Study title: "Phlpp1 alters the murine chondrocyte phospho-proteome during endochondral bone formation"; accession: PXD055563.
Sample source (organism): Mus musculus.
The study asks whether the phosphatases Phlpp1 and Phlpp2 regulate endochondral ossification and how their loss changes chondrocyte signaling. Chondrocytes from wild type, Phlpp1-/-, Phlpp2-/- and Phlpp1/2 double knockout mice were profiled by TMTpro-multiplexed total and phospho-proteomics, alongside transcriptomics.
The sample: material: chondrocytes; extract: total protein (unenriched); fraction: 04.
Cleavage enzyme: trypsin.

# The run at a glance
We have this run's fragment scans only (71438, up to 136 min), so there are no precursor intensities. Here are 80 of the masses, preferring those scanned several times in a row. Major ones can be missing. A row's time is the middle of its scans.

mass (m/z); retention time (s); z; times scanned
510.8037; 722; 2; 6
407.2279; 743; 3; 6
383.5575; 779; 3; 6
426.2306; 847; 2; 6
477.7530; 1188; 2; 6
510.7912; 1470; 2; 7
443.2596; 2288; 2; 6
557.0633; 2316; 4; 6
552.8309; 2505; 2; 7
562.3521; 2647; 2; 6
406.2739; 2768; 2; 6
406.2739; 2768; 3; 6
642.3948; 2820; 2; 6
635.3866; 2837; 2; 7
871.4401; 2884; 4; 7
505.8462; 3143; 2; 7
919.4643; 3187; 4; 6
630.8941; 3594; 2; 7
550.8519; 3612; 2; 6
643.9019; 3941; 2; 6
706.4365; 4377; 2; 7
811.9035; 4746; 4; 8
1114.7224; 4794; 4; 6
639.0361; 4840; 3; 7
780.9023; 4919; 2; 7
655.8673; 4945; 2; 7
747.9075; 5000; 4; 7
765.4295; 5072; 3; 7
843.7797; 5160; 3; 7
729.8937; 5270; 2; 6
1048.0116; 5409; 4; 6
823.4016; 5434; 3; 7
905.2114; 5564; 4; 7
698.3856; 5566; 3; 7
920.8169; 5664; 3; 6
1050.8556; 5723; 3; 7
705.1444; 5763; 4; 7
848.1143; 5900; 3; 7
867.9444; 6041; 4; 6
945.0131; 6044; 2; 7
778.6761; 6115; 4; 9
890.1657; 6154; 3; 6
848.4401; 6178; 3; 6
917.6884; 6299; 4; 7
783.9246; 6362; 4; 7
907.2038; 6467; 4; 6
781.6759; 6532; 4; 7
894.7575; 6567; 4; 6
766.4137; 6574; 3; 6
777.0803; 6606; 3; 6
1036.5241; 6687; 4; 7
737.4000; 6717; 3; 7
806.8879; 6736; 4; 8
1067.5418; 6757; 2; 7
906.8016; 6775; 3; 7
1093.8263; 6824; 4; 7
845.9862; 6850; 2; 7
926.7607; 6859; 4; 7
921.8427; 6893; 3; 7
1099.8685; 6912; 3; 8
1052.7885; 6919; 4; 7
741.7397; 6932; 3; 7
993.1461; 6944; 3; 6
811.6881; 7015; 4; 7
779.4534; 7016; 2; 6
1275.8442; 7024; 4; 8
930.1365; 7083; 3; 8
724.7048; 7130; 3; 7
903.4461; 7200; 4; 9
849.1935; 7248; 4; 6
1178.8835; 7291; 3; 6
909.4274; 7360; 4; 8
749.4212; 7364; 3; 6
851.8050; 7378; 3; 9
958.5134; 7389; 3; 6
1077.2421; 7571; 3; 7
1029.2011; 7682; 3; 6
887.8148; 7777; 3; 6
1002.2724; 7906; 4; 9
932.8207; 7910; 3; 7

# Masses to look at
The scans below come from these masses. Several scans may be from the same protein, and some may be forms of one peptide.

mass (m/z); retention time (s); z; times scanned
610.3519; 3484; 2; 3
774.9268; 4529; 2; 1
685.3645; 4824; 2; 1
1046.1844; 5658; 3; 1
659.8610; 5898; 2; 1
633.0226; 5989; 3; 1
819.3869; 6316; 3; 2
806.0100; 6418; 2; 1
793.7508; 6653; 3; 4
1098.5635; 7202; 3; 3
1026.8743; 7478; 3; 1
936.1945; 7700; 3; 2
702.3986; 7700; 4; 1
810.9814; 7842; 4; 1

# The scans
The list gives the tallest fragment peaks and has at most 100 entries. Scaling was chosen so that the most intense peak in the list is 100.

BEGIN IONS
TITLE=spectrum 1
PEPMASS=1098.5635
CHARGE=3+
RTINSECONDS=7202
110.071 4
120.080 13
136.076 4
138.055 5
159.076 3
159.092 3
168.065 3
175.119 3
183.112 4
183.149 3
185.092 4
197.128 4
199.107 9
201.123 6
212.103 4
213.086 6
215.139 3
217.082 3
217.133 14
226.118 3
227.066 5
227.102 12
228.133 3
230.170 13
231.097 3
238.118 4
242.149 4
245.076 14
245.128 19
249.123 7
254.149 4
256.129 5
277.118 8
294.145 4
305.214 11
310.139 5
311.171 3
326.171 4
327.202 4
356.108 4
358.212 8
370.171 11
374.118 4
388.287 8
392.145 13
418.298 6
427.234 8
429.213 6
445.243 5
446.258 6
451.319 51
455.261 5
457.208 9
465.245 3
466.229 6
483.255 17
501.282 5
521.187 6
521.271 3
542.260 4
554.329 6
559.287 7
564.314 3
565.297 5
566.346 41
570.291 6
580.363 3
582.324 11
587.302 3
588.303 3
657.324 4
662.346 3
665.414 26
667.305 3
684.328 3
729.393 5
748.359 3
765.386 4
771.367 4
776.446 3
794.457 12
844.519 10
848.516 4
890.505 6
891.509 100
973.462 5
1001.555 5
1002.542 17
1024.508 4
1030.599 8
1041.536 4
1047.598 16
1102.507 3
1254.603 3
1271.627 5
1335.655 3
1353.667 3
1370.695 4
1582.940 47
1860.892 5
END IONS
Labelled peaks:
- 451.32: y1
- 566.35: y2
- 665.41: y3
- 794.46: y4
- 891.51: y5
- 446.26: y5++
- 231.10: b2
- 588.30: b5
- 1271.63: b12
- 1370.70: b13
- 776.45: y4-H2O
- 1001.56: y6-H2O
- 1002.54: y6-NH3
- 501.28: y6-H2O++
- 213.09: b2-H2O
- 310.14: b3-H2O
- 457.21: b4-H2O
- 570.29: b5-H2O
- 657.32: b6-H2O
- 771.37: b7-H2O
- 1254.60: b12-NH3
- 159.08: internal GT
- 183.11: internal LS-H2O
- 199.11: internal TP
- 201.12: internal LS
- 212.10: internal NP
- 217.08: internal ED-CO
- 217.13: internal PF-CO
- 226.12: internal QP
- 227.07: internal ED-H2O
- 227.10: internal PE
- 228.13: internal NL
- 238.12: internal PGT-H2O
- 242.15: internal LQ
- 245.08: internal ED
- 245.13: internal PF
- 249.12: internal FE-CO
- 256.13: internal PGT
- 277.12: internal FE
- 326.17: internal PEV
- 327.20: internal NLV
- 356.11: internal EDE-H2O
- 358.21: internal PFL
- 370.17: internal NPGT
- 374.12: internal EDE
- 392.15: internal FED
- 445.24: internal PFLS
- 483.26: internal PGTNL
- 521.19: internal FEDE
- 559.29: internal PFLSN
- 582.32: internal PGTNLV
- 120.08: F immonium
- 305.21: intact tag
Sequence: ETPFLSNPGTNLVFEDEISALQPEVDK[TMTpro]
Confidence: strong, 90%

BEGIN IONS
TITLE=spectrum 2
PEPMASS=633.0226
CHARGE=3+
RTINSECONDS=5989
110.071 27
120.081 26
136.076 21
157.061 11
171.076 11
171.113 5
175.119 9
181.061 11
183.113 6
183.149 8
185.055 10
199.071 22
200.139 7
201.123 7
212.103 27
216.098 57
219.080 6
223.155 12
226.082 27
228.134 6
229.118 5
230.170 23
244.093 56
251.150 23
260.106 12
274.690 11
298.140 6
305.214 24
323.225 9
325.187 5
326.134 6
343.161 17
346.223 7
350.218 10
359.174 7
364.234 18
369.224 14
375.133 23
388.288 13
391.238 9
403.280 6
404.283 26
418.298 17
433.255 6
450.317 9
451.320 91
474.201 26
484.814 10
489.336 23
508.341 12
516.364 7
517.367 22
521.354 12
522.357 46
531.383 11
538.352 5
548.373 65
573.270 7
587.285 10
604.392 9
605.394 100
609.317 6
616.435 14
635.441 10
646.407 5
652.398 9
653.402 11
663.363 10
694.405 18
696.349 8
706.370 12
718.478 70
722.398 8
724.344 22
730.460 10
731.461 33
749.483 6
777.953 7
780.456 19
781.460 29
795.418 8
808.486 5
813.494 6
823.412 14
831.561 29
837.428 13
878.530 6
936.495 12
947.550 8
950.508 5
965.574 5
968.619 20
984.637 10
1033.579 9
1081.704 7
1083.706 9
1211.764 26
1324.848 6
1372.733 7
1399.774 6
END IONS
Labelled peaks:
- 451.32: y1
- 548.37: y2
- 274.69: y2++
- 605.39: y3
- 718.48: y4
- 831.56: y5
- 968.62: y6
- 484.81: y6++
- 1081.70: y7
- 777.95: y11++
- 244.09: b2
- 343.16: b3
- 646.41: y9-NH3++
- 226.08: b2-H2O
- 326.13: b3-NH3
- 216.10: a2
- 350.22: internal VLH
- 359.17: internal MQV
- 364.23: internal LHL
- 375.13: internal DMQ
- 474.20: internal VDMQ
- 110.07: H immonium
- 305.21: intact tag
Sequence: NEVDMQVLHLLGPK[TMTpro]
Confidence: very strong, 99%

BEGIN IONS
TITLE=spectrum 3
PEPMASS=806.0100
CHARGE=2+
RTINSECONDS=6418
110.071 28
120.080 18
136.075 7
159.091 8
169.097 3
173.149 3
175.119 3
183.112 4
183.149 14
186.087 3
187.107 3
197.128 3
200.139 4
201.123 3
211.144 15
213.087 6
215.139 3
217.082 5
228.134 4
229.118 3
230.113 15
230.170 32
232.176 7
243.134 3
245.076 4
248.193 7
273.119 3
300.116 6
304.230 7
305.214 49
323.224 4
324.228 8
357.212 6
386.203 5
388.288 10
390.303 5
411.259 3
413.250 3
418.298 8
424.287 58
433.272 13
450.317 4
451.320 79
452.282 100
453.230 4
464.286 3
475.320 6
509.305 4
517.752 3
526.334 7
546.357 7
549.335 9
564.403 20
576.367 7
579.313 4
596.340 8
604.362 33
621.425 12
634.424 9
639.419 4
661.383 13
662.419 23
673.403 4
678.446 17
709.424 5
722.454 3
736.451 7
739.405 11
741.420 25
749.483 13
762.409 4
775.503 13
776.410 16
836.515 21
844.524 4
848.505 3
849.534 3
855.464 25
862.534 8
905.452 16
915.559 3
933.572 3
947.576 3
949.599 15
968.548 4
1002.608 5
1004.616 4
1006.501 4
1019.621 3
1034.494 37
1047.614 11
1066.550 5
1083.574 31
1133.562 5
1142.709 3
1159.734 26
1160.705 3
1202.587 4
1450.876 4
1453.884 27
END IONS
Labelled peaks:
- 451.32: y1
- 564.40: y2
- 678.45: y3
- 749.48: y4
- 836.52: y5
- 949.60: y6
- 1159.73: y8
- 452.28: b1
- 549.34: b2
- 662.42: b3
- 775.50: b4
- 862.53: b5
- 933.57: b6
- 1047.61: b7
- 1160.71: b8
- 844.52: b5-H2O
- 915.56: b6-H2O
- 424.29: a1
- 634.42: a3
- 1019.62: a7
- 273.12: internal SAN
- 324.23: internal PIL
- 386.20: internal LSAN
- 411.26: internal PILS
- 596.34: internal PILSAN
- 120.08: F immonium
- 305.21: intact tag
Sequence: [TMTpro]-FPILSANIK[TMTpro]
Confidence: very strong, 99%
Probably mixed in: [TMTpro]-QLDDEEVSEFALDGLK[TMTpro], 3+, precursor 806.10. Ions: b2 546.36, y3 621.43, b3 661.38, y4 736.45, b4 776.41, y5 849.53, b5 905.45, b6 1034.49, b7 1133.56

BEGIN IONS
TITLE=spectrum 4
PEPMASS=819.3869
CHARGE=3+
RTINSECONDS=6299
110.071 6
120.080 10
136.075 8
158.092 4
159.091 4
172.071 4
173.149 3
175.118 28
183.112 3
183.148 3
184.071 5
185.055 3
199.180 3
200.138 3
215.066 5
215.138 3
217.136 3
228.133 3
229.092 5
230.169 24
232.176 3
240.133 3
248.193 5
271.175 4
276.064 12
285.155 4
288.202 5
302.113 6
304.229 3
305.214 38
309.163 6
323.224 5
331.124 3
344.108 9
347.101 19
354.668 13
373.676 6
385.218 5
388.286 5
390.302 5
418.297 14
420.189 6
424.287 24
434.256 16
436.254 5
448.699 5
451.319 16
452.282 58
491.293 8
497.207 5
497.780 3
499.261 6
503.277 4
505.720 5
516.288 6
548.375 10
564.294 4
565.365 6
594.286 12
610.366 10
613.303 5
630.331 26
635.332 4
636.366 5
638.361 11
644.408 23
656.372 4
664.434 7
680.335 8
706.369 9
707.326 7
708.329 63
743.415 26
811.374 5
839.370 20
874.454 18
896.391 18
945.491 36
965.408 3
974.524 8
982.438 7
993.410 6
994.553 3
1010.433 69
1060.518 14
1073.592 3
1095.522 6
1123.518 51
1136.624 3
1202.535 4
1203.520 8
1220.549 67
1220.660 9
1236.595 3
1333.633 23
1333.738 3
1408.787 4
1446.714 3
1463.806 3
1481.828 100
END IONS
Labelled peaks:
- 175.12: y1
- 288.20: y2
- 516.29: y4
- 630.33: y5
- 743.42: y6
- 874.45: y7
- 945.49: y8
- 1060.52: y9
- 1220.55: y10
- 1333.63: y11
- 1446.71: y12
- 434.26: b1
- 594.29: b2
- 708.33: b3
- 839.37: b4
- 896.39: b5
- 1010.43: b6
- 1123.52: b7
- 1236.60: b8
- 158.09: y1-NH3
- 271.18: y2-NH3
- 385.22: y3-NH3
- 499.26: y4-NH3
- 613.30: y5-NH3
- 1202.54: y10-H2O
- 1203.52: y10-NH3
- 993.41: b6-NH3
- 680.34: a3
- 811.37: a4
- 982.44: a6
- 1095.52: a7
- 172.07: internal GN
- 200.14: internal NL-CO
- 228.13: internal NL
- 229.09: internal NN
- 276.06: internal C[Carbamidomethyl]D
- 285.16: internal GNL
- 347.10: internal C[Carbamidomethyl]DA
- 305.21: intact tag
Sequence: [TMTpro]-EC[Carbamidomethyl]NMGNLIC[Carbamidomethyl]DAMINNNLR
Confidence: very strong, 99%

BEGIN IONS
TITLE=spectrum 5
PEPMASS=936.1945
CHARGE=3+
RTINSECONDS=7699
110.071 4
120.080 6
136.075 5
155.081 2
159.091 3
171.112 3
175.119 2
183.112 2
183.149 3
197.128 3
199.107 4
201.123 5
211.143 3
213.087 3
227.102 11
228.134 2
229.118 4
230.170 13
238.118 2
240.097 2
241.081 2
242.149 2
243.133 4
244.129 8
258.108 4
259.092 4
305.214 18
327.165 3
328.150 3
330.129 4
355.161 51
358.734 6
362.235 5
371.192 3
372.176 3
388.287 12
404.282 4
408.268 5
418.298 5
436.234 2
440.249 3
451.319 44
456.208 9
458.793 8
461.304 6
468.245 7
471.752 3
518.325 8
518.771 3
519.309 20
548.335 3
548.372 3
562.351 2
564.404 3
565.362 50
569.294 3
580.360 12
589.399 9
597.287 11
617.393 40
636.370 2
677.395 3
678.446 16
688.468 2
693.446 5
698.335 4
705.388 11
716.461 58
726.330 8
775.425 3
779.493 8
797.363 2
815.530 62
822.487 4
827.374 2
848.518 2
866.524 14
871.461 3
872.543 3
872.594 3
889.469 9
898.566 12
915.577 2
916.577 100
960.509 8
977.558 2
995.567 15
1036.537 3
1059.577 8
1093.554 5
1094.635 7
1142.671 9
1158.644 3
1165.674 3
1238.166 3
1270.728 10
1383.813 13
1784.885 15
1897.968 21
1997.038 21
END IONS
Labelled peaks:
- 451.32: y1
- 565.36: y2
- 678.45: y3
- 779.49: y4
- 866.52: y5
- 995.57: y6
- 1094.64: y7
- 1165.67: y8
- 362.24: b1
- 461.30: b2
- 518.33: b3
- 617.39: b4
- 716.46: b5
- 815.53: b6
- 916.58: b7
- 1142.67: b9
- 1270.73: b10
- 1383.81: b11
- 548.34: y2-NH3
- 848.52: y5-H2O
- 977.56: y6-H2O
- 898.57: b7-H2O
- 589.40: a4
- 688.47: a5
- 171.11: internal AV
- 183.11: internal VT-H2O
- 199.11: internal TP
- 201.12: internal VT
- 227.10: internal PE
- 228.13: internal IN
- 229.12: internal VE
- 240.10: internal EQ-H2O
- 241.08: internal EE-H2O
- 242.15: internal QI
- 243.13: internal IE
- 258.11: internal EQ
- 259.09: internal EE
- 328.15: internal TPE
- 330.13: internal EEA
- 355.16: internal PEQ
- 371.19: internal EQI
- 372.18: internal IEE
- 456.21: internal TPEQ
- 468.25: internal PEQI
- 597.29: internal PEQIE
- 726.33: internal PEQIEE
- 305.21: intact tag
Sequence: [TMTpro]-GVGVVVTPEQIEEAVESTINK[TMTpro]
Confidence: very strong, 99%

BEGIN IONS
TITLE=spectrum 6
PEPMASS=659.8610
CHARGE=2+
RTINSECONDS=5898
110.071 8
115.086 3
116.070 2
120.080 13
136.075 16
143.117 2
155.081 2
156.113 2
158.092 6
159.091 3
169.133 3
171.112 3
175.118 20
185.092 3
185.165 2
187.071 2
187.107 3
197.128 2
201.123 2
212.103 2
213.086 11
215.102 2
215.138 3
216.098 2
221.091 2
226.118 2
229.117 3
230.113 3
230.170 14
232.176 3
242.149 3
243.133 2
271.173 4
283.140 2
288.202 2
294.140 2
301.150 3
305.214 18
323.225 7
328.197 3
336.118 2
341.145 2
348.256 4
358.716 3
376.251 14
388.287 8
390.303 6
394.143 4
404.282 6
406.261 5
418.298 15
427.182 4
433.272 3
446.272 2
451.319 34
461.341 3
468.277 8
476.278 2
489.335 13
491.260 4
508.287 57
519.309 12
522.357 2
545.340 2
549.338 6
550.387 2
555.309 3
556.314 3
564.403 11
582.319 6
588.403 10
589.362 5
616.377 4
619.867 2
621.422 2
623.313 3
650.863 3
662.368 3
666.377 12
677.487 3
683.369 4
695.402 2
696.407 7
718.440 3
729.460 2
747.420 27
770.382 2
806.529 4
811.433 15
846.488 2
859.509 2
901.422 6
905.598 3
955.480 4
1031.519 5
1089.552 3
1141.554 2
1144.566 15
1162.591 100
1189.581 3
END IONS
Labelled peaks:
- 175.12: y1
- 288.20: y2
- 508.29: y4
- 623.31: y5
- 770.38: y6
- 901.42: y7
- 418.30: b1
- 549.34: b2
- 696.41: b3
- 811.43: b4
- 1031.52: b6
- 158.09: y1-NH3
- 271.17: y2-NH3
- 328.20: y3-NH3
- 491.26: y4-NH3
- 390.30: a1
- 336.12: internal DYG
- 394.14: internal MFD
- 120.08: F immonium
- 136.08: Y immonium
- 305.21: intact tag
Sequence: [TMTpro]-IMFDYGLR
Confidence: very strong, 99%

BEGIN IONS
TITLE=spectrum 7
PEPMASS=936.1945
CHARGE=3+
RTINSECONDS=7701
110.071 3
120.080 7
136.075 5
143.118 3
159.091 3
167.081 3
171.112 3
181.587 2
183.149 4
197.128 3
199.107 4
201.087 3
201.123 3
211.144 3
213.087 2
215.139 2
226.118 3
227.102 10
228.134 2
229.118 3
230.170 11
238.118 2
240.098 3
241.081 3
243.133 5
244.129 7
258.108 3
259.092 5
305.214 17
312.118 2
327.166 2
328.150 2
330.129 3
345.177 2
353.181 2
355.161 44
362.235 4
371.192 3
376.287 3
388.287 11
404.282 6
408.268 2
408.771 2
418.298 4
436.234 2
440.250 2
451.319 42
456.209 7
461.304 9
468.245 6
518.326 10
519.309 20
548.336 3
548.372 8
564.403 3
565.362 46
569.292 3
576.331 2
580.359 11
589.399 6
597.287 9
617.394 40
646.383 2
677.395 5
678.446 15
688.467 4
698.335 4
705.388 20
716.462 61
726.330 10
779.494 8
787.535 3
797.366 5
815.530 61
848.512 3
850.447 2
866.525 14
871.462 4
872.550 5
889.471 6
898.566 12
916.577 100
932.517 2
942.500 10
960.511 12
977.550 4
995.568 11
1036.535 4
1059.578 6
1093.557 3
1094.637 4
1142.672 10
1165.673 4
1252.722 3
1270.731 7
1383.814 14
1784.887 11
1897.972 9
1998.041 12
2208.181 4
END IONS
The same precursor as scan 5 and at about the same time. Recurring here: that scan's y1, y2, y3, y4, y5, y6, y7 and y8.
Labelled peaks:
- 451.32: y1
- 565.36: y2
- 678.45: y3
- 779.49: y4
- 866.53: y5
- 995.57: y6
- 1094.64: y7
- 1165.67: y8
- 362.24: b1
- 461.30: b2
- 518.33: b3
- 617.39: b4
- 716.46: b5
- 815.53: b6
- 916.58: b7
- 1142.67: b9
- 1270.73: b10
- 1383.81: b11
- 548.34: y2-NH3
- 848.51: y5-H2O
- 977.55: y6-H2O
- 898.57: b7-H2O
- 1252.72: b10-H2O
- 589.40: a4
- 688.47: a5
- 787.54: a6
- 143.12: internal AV-CO
- 171.11: internal AV
- 197.13: internal TI-H2O
- 199.11: internal TP
- 201.09: internal EA
- 201.12: internal VT
- 215.14: internal TI
- 227.10: internal PE
- 228.13: internal IN
- 229.12: internal VE
- 240.10: internal EQ-H2O
- 241.08: internal EE-H2O
- 243.13: internal IE
- 258.11: internal EQ
- 259.09: internal EE
- 312.12: internal EEA-H2O
- 328.15: internal TPE
- 330.13: internal EEA
- 353.18: internal EQI-H2O
- 355.16: internal PEQ
- 371.19: internal EQI
- 456.21: internal TPEQ
- 468.25: internal PEQI
- 597.29: internal PEQIE
- 726.33: internal PEQIEE
- 305.21: intact tag
Sequence: [TMTpro]-GVGVVVTPEQIEEAVESTINK[TMTpro]
Confidence: very strong, 99%

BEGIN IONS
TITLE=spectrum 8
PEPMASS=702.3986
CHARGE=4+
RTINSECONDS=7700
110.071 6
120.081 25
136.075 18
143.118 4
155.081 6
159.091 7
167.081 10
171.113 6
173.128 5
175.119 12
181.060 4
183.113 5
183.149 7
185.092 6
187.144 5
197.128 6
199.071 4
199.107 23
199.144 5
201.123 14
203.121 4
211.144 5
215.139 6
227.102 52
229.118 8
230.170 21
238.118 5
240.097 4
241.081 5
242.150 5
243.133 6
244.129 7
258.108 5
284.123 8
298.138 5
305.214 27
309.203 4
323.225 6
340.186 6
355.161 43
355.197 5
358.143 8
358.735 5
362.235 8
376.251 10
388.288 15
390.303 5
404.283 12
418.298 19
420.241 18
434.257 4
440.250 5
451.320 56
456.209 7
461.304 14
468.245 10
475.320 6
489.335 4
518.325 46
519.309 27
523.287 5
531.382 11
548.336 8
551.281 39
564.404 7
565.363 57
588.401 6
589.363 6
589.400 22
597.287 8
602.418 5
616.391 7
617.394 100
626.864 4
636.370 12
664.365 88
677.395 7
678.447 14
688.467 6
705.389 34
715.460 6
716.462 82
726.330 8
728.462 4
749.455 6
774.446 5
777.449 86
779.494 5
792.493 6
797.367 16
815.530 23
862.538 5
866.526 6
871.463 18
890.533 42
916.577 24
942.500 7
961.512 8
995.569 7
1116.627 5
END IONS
Same neutral mass as scan 5, at another charge and at about the same time. Shared peaks include scan 5's b6, b7, y1, y2, y3, y4, y5 and y6.
Labelled peaks:
- 451.32: y1
- 565.36: y2
- 678.45: y3
- 779.49: y4
- 866.53: y5
- 995.57: y6
- 362.24: b1
- 461.30: b2
- 518.33: b3
- 617.39: b4
- 716.46: b5
- 815.53: b6
- 916.58: b7
- 548.34: y2-NH3
- 589.40: a4
- 688.47: a5
- 355.16: internal PEQ
- 456.21: internal TPEQ
- 468.25: internal PEQI
- 597.29: internal PEQIE
- 726.33: internal PEQIEE
- 305.21: intact tag
Sequence: [TMTpro]-GVGVVVTPEQIEEAVESTINK[TMTpro]
Confidence: very strong, 99%

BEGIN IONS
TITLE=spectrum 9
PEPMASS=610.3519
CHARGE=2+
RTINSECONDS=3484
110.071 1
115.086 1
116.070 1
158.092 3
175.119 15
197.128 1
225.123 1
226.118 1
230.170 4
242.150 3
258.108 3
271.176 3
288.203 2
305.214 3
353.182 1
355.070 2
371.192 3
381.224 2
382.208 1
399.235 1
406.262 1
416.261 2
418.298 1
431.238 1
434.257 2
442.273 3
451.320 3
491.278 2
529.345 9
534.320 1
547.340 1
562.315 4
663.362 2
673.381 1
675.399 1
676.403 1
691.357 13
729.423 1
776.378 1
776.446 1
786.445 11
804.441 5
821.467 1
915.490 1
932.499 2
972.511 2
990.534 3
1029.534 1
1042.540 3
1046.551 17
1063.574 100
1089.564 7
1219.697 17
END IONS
Labelled peaks:
- 175.12: y1
- 288.20: y2
- 416.26: y3
- 529.35: y4
- 729.42: y6
- 786.45: y7
- 434.26: b1
- 491.28: b2
- 562.32: b3
- 691.36: b4
- 804.44: b5
- 932.50: b6
- 158.09: y1-NH3
- 271.18: y2-NH3
- 399.24: y3-NH3
- 406.26: a1
- 534.32: a3
- 663.36: a4
- 776.45: a5
- 1219.70: precursor
- 258.11: internal GAE
- 353.18: internal ELQ-H2O
- 371.19: internal ELQ
- 305.21: intact tag
Sequence: [TMTpro]-EGAELQLR
Confidence: very strong, 99%

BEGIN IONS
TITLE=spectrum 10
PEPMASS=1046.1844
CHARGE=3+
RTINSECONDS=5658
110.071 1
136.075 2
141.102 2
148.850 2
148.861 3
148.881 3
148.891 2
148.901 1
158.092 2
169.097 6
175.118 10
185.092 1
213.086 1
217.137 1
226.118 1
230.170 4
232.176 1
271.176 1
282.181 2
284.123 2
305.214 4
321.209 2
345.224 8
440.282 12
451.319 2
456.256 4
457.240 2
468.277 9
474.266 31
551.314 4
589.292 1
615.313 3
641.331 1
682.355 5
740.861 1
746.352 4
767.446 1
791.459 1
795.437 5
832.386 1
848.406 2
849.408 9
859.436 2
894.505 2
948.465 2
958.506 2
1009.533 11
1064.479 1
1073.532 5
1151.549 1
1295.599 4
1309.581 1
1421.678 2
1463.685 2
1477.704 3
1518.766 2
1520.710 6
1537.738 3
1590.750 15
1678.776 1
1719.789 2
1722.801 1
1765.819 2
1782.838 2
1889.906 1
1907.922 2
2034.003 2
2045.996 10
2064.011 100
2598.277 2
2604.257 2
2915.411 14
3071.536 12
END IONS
Labelled peaks:
- 175.12: y1
- 345.22: y3
- 474.27: y4
- 589.29: y5
- 849.41: y7
- 740.86: y13++
- 1537.74: y14
- 848.41: y16++
- 1782.84: y17
- 948.47: y18++
- 2064.01: y20
- 468.28: b1
- 615.31: b2
- 746.35: b3
- 859.44: b4
- 958.51: b5
- 1073.53: b6
- 158.09: y1-NH3
- 271.18: y2-NH3
- 456.26: y4-H2O
- 457.24: y4-NH3
- 832.39: y7-NH3
- 1151.55: y9-NH3
- 1295.60: y11-NH3
- 1463.69: y13-NH3
- 1520.71: y14-NH3
- 1590.75: y15-H2O
- 1678.78: y16-NH3
- 1765.82: y17-NH3
- 2046.00: y20-H2O
- 551.31: b2-CH4SO
- 682.36: b3-CH4SO
- 795.44: b4-CH4SO
- 894.51: b5-CH4SO
- 1009.53: b6-CH4SO
- 440.28: a1
- 141.10: internal PA-CO
- 169.10: internal PA
- 185.09: internal DP-CO
- 213.09: internal DP
- 226.12: internal AGP
- 282.18: internal PAI
- 284.12: internal DPA
- 136.08: Y immonium
- 305.21: intact tag
Sequence: [TMTpro]-YM[Oxidation]MIVDPAISSAGPAGSYRPYDEGLR
Confidence: strong, 95%
Other possibilities: [TMTpro]-YMM[Oxidation]IVDPAISSAGPAGSYRPYDEGLR (very weak, 5%)

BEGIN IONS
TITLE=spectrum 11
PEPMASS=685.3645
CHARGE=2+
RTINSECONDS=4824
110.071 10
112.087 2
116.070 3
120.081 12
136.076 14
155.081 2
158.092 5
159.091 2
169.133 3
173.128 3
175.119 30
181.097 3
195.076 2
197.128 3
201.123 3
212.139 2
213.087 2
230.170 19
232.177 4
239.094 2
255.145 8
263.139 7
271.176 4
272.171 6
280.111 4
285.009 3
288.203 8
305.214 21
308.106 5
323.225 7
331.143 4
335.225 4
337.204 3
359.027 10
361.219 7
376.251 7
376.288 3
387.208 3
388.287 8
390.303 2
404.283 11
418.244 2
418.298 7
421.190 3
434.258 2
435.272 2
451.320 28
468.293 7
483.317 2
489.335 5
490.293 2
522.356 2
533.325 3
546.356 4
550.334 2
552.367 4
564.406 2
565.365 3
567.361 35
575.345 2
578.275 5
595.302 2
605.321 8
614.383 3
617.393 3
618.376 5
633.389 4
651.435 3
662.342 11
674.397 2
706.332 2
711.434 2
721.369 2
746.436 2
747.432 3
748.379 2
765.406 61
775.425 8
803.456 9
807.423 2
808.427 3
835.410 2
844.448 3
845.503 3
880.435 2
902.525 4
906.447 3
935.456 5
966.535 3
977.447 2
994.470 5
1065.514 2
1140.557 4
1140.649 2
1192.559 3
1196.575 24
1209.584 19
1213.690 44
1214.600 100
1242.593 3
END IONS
Labelled peaks:
- 175.12: y1
- 288.20: y2
- 435.27: y3
- 595.30: y4
- 765.41: y6
- 880.44: y7
- 994.47: y8
- 376.25: b1
- 490.29: b2
- 605.32: b3
- 662.34: b4
- 775.43: b5
- 935.46: b6
- 158.09: y1-NH3
- 271.18: y2-NH3
- 418.24: y3-NH3
- 578.28: y4-NH3
- 748.38: y6-NH3
- 977.45: y8-NH3
- 747.43: a5
- 331.14: internal GIC[Carbamidomethyl]
- 421.19: internal IC[Carbamidomethyl]F
- 112.09: R-NH3 immonium
- 120.08: F immonium
- 305.21: intact tag
Sequence: [TMTpro]-ANN[Deamidated]GIC[Carbamidomethyl]FLR
Confidence: very strong, 99%

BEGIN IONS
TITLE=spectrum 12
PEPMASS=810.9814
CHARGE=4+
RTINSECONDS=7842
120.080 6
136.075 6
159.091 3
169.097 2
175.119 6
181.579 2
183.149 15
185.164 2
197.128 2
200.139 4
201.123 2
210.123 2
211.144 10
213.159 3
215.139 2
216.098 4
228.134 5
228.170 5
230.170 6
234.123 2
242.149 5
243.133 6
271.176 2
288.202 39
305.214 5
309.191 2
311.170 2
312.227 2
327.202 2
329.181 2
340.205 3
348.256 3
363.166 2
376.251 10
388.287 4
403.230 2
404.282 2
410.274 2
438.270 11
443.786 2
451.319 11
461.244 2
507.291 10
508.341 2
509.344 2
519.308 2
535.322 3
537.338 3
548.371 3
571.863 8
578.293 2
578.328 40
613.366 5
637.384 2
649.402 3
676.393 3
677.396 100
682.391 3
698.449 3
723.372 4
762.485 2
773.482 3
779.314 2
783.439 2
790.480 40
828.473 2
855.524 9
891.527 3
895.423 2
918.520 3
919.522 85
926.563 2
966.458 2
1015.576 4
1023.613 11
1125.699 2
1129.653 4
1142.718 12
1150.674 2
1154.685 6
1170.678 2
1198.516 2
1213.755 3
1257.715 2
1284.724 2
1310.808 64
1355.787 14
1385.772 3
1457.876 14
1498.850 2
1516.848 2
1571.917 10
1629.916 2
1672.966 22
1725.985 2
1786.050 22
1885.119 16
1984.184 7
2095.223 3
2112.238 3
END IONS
Labelled peaks:
- 175.12: y1
- 288.20: y2
- 403.23: y3
- 613.37: y5
- 1142.72: y7
- 571.86: y7++
- 1213.76: y8
- 1310.81: y9
- 1457.88: y10
- 1571.92: y11
- 1672.97: y12
- 1786.05: y13
- 1885.12: y14
- 1984.18: y15
- 2112.24: y16
- 376.25: b1
- 507.29: b2
- 578.33: b3
- 677.40: b4
- 790.48: b5
- 919.52: b6
- 1129.65: b8
- 1257.72: b9
- 271.18: y2-NH3
- 1125.70: y7-NH3
- 828.47: y12-NH3++
- 2095.22: y16-NH3
- 348.26: a1
- 649.40: a4
- 762.49: a5
- 891.53: a6
- 169.10: internal PA
- 183.15: internal PL-CO
- 185.16: internal VL-CO
- 197.13: internal IT-H2O
- 200.14: internal QV-CO
- 211.14: internal PL
- 213.16: internal VL
- 215.14: internal IT
- 216.10: internal TN
- 228.13: internal QV
- 242.15: internal LQ
- 243.13: internal LE
- 311.17: internal ITN-H2O
- 312.23: internal VVI
- 327.20: internal QVV
- 329.18: internal ITN
- 363.17: internal TNF
- 438.27: internal PLQV
- 537.34: internal PLQVV
- 698.45: internal PAPK[TMTpro]
- 855.52: internal PK[TMTpro]PLD
- 120.08: F immonium
- 305.21: intact tag
Sequence: [TMTpro]-AMAVLEPLQVVITNFPAPK[TMTpro]PLDIR
Confidence: very strong, 99%

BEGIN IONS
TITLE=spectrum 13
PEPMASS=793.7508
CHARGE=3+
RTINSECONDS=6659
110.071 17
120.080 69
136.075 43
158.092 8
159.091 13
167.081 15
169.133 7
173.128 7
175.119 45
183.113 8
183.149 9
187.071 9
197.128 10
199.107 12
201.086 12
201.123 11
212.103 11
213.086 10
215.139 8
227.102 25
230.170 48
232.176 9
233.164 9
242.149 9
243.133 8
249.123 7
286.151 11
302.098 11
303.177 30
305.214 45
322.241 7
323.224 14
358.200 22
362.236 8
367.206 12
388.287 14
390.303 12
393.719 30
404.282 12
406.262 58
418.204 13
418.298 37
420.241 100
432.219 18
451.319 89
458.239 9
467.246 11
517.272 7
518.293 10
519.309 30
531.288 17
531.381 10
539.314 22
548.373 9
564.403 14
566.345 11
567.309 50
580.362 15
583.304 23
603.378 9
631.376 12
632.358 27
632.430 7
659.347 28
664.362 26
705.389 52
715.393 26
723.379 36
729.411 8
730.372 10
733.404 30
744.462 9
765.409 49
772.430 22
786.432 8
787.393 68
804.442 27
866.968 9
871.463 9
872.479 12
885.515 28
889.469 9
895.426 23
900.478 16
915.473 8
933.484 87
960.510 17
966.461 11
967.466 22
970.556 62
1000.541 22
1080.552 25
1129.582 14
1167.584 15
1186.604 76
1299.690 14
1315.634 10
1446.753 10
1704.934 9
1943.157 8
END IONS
Labelled peaks:
- 175.12: y1
- 303.18: y2
- 432.22: y3
- 531.29: y4
- 659.35: y5
- 772.43: y6
- 885.52: y7
- 1000.54: y8
- 1129.58: y9
- 1186.60: y10
- 1299.69: y11
- 1446.75: y12
- 406.26: b1
- 632.36: b3
- 733.40: b4
- 804.44: b5
- 933.48: b6
- 1080.55: b7
- 158.09: y1-NH3
- 286.15: y2-NH3
- 715.39: b4-H2O
- 786.43: b5-H2O
- 915.47: b6-H2O
- 302.10: internal GED
- 120.08: F immonium
- 305.21: intact tag
Sequence: [TMTpro]-TPETAEFLGEDLLQVEQR
Confidence: very strong, 99%
Probably mixed in: [TMTpro]-YDFGIYDDDPEIITLER, 3+, precursor 793.40. Ions: y4 518.29, b2 583.30, y5 631.38, b3 730.37, y6 744.46, b4 787.39, b5 900.48, y8 970.56, y11 1315.63

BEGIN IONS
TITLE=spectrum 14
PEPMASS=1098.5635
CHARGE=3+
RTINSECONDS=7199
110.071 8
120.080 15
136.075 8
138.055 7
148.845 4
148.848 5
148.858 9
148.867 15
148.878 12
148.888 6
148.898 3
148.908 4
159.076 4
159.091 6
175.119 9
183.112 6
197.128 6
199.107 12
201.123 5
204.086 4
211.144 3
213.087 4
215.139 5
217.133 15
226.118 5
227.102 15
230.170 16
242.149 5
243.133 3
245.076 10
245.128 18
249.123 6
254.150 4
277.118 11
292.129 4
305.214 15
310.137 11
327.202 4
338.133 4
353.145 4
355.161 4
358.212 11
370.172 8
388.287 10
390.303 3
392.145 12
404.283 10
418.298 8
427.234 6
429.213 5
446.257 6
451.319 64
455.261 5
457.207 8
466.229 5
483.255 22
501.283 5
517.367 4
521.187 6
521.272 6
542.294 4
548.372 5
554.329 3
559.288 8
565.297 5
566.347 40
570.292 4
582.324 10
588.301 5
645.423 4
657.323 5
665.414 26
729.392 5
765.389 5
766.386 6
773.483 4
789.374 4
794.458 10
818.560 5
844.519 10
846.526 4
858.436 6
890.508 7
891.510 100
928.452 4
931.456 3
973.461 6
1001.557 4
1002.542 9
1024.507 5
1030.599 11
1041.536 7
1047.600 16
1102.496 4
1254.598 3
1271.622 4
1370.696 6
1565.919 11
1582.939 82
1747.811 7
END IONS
Same precursor as scan 1 and at about the same time. Recurring here: scan 1's b12, b13, y1, y2, y3, y4, y5 and y5++.
Labelled peaks:
- 451.32: y1
- 566.35: y2
- 665.41: y3
- 794.46: y4
- 891.51: y5
- 446.26: y5++
- 588.30: b5
- 789.37: b7
- 1271.62: b12
- 1370.70: b13
- 1001.56: y6-H2O
- 1002.54: y6-NH3
- 501.28: y6-H2O++
- 213.09: b2-H2O
- 310.14: b3-H2O
- 457.21: b4-H2O
- 570.29: b5-H2O
- 657.32: b6-H2O
- 1254.60: b12-NH3
- 327.20: internal NLV
- 355.16: internal QPE
- 358.21: internal PFL
- 370.17: internal NPGT
- 392.15: internal FED
- 483.26: internal PGTNL
- 521.19: internal FEDE
- 559.29: internal PFLSN
- 582.32: internal PGTNLV
- 120.08: F immonium
- 305.21: intact tag
Sequence: ETPFLSNPGTNLVFEDEISALQPEVDK[TMTpro]
Confidence: strong, 90%

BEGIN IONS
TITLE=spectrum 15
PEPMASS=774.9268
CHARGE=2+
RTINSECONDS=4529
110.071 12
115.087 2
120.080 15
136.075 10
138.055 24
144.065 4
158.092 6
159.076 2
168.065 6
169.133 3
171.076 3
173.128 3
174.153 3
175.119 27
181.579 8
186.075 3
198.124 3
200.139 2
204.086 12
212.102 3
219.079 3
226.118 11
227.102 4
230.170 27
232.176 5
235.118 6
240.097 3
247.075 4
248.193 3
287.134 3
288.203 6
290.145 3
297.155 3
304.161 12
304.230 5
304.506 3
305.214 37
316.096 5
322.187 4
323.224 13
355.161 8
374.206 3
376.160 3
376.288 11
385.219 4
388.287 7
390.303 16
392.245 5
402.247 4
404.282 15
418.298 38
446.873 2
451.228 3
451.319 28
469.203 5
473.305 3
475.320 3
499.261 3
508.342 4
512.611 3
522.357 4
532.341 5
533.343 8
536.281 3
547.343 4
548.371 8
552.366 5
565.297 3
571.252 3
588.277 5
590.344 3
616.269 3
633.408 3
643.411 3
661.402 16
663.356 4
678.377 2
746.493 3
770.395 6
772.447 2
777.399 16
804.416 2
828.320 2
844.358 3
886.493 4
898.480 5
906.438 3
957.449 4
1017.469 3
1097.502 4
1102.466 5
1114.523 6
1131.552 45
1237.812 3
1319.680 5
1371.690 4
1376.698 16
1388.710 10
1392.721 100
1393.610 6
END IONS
Labelled peaks:
- 175.12: y1
- 288.20: y2
- 402.25: y3
- 663.36: y5
- 777.40: y6
- 906.44: y7
- 1131.55: y9
- 418.30: b1
- 643.41: b3
- 772.45: b4
- 886.49: b5
- 158.09: y1-NH3
- 385.22: y3-NH3
- 499.26: y4-NH3
- 1017.47: y8-NH3
- 1114.52: y9-NH3
- 390.30: a1
- 355.16: internal PQE
- 376.16: internal NFN
- 469.20: internal PQEN
- 616.27: internal PQENF
- 120.08: F immonium
- 305.21: intact tag
Sequence: [TMTpro]-LPQENFNNLR
Confidence: very strong, 99%

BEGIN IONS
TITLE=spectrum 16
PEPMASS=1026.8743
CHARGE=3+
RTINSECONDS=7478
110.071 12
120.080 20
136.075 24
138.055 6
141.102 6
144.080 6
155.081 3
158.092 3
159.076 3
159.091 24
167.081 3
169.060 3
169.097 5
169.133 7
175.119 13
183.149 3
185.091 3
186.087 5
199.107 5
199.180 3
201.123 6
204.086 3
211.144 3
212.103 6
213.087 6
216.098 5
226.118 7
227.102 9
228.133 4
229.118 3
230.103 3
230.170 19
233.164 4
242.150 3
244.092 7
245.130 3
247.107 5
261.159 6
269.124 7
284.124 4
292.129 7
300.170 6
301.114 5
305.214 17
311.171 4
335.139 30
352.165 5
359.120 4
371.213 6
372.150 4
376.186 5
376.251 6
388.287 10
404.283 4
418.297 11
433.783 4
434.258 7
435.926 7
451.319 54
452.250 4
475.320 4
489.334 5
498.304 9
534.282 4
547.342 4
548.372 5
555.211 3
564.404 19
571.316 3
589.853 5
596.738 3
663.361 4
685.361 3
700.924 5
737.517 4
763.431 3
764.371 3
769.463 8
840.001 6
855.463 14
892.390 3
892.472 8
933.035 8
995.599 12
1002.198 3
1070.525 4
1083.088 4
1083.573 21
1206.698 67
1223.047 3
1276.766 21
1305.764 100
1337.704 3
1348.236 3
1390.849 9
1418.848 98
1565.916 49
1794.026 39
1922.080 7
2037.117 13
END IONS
Labelled peaks:
- 352.17: y2
- 737.52: b1
- 433.78: b2++
- 995.60: b3
- 498.30: b3++
- 1206.70: b5
- 1305.76: b6
- 1418.85: b7
- 1565.92: b8
- 840.00: b9++
- 1794.03: b10
- 933.04: b11++
- 1922.08: b12
- 2037.12: b13
- 1083.09: b14++
- 700.92: b7-H2O++
- 1390.85: a7
- 158.09: internal QG-CO
- 159.08: internal GT
- 186.09: internal QG
- 199.11: internal EP-CO
- 201.12: internal LD-CO
- 212.10: internal PN
- 216.10: internal DQ-CO
- 227.10: internal EP
- 229.12: internal LD
- 233.16: internal LF-CO
- 244.09: internal DQ
- 261.16: internal LF
- 292.13: internal QY
- 300.17: internal IW
- 301.11: internal GDQ
- 311.17: internal PNV
- 359.12: internal DAGD
- 372.15: internal AGDQ
- 376.19: internal FLD
- 120.08: F immonium
- 136.08: Y immonium
- 159.09: W immonium
- 305.21: intact tag
Sequence: [TMTpro]-K[TMTpro]EEPNVLFLDAGDQYQGTIWF
Confidence: very strong, 99%

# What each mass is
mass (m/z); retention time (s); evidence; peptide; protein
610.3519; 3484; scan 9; [TMTpro]-EGAELQLR; Gaa
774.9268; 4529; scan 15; [TMTpro]-LPQENFNNLR; Sh3bp1
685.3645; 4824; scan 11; [TMTpro]-ANN[Deamidated]GIC[Carbamidomethyl]FLR; Qars1
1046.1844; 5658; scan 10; [TMTpro]-YM[Oxidation]MIVDPAISSAGPAGSYRPYDEGLR (site uncertain); Gaa
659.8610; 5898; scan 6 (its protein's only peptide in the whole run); [TMTpro]-IMFDYGLR; Rabgap1 (rests on one peptide)
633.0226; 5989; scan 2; NEVDMQVLHLLGPK[TMTpro]; Qars1
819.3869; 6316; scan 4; [TMTpro]-EC[Carbamidomethyl]NMGNLIC[Carbamidomethyl]DAMINNNLR; Nt5e
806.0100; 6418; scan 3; [TMTpro]-FPILSANIK[TMTpro]; Nt5e
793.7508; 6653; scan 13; [TMTpro]-TPETAEFLGEDLLQVEQR; Sh3bp1
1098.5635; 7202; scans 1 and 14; ETPFLSNPGTNLVFEDEISALQPEVDK[TMTpro]; Nt5e
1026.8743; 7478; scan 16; [TMTpro]-K[TMTpro]EEPNVLFLDAGDQYQGTIWF; Nt5e
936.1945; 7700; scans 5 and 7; [TMTpro]-GVGVVVTPEQIEEAVESTINK[TMTpro]; Qars1
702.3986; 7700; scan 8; [TMTpro]-GVGVVVTPEQIEEAVESTINK[TMTpro]; Qars1
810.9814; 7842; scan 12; [TMTpro]-AMAVLEPLQVVITNFPAPK[TMTpro]PLDIR; Qars1

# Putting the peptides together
- Scans 1, 3, 4, 14 and 16: 4 peptides of 5'-nucleotidase (Nt5e, Q61503). These scans cover residues 75-95, 139-147, 182-208 and 359-376 of its 576 residues.
- Scans 2, 5, 7, 8, 11 and 12: 4 peptides of Glutamine--tRNA ligase (Qars1, Q8BML9). These scans cover residues 112-132, 167-180, 293-301 and 568-591 of its 775 residues.
- Scans 9 and 10: 2 peptides of Lysosomal alpha-glucosidase (Gaa, P70699). These scans cover residues 438-463 and 896-903 of its 953 residues.
- Scans 13 and 15: 2 peptides of SH3 domain-binding protein 1 (Sh3bp1, P55194). These scans cover residues 21-38 and 391-400 of its 680 residues.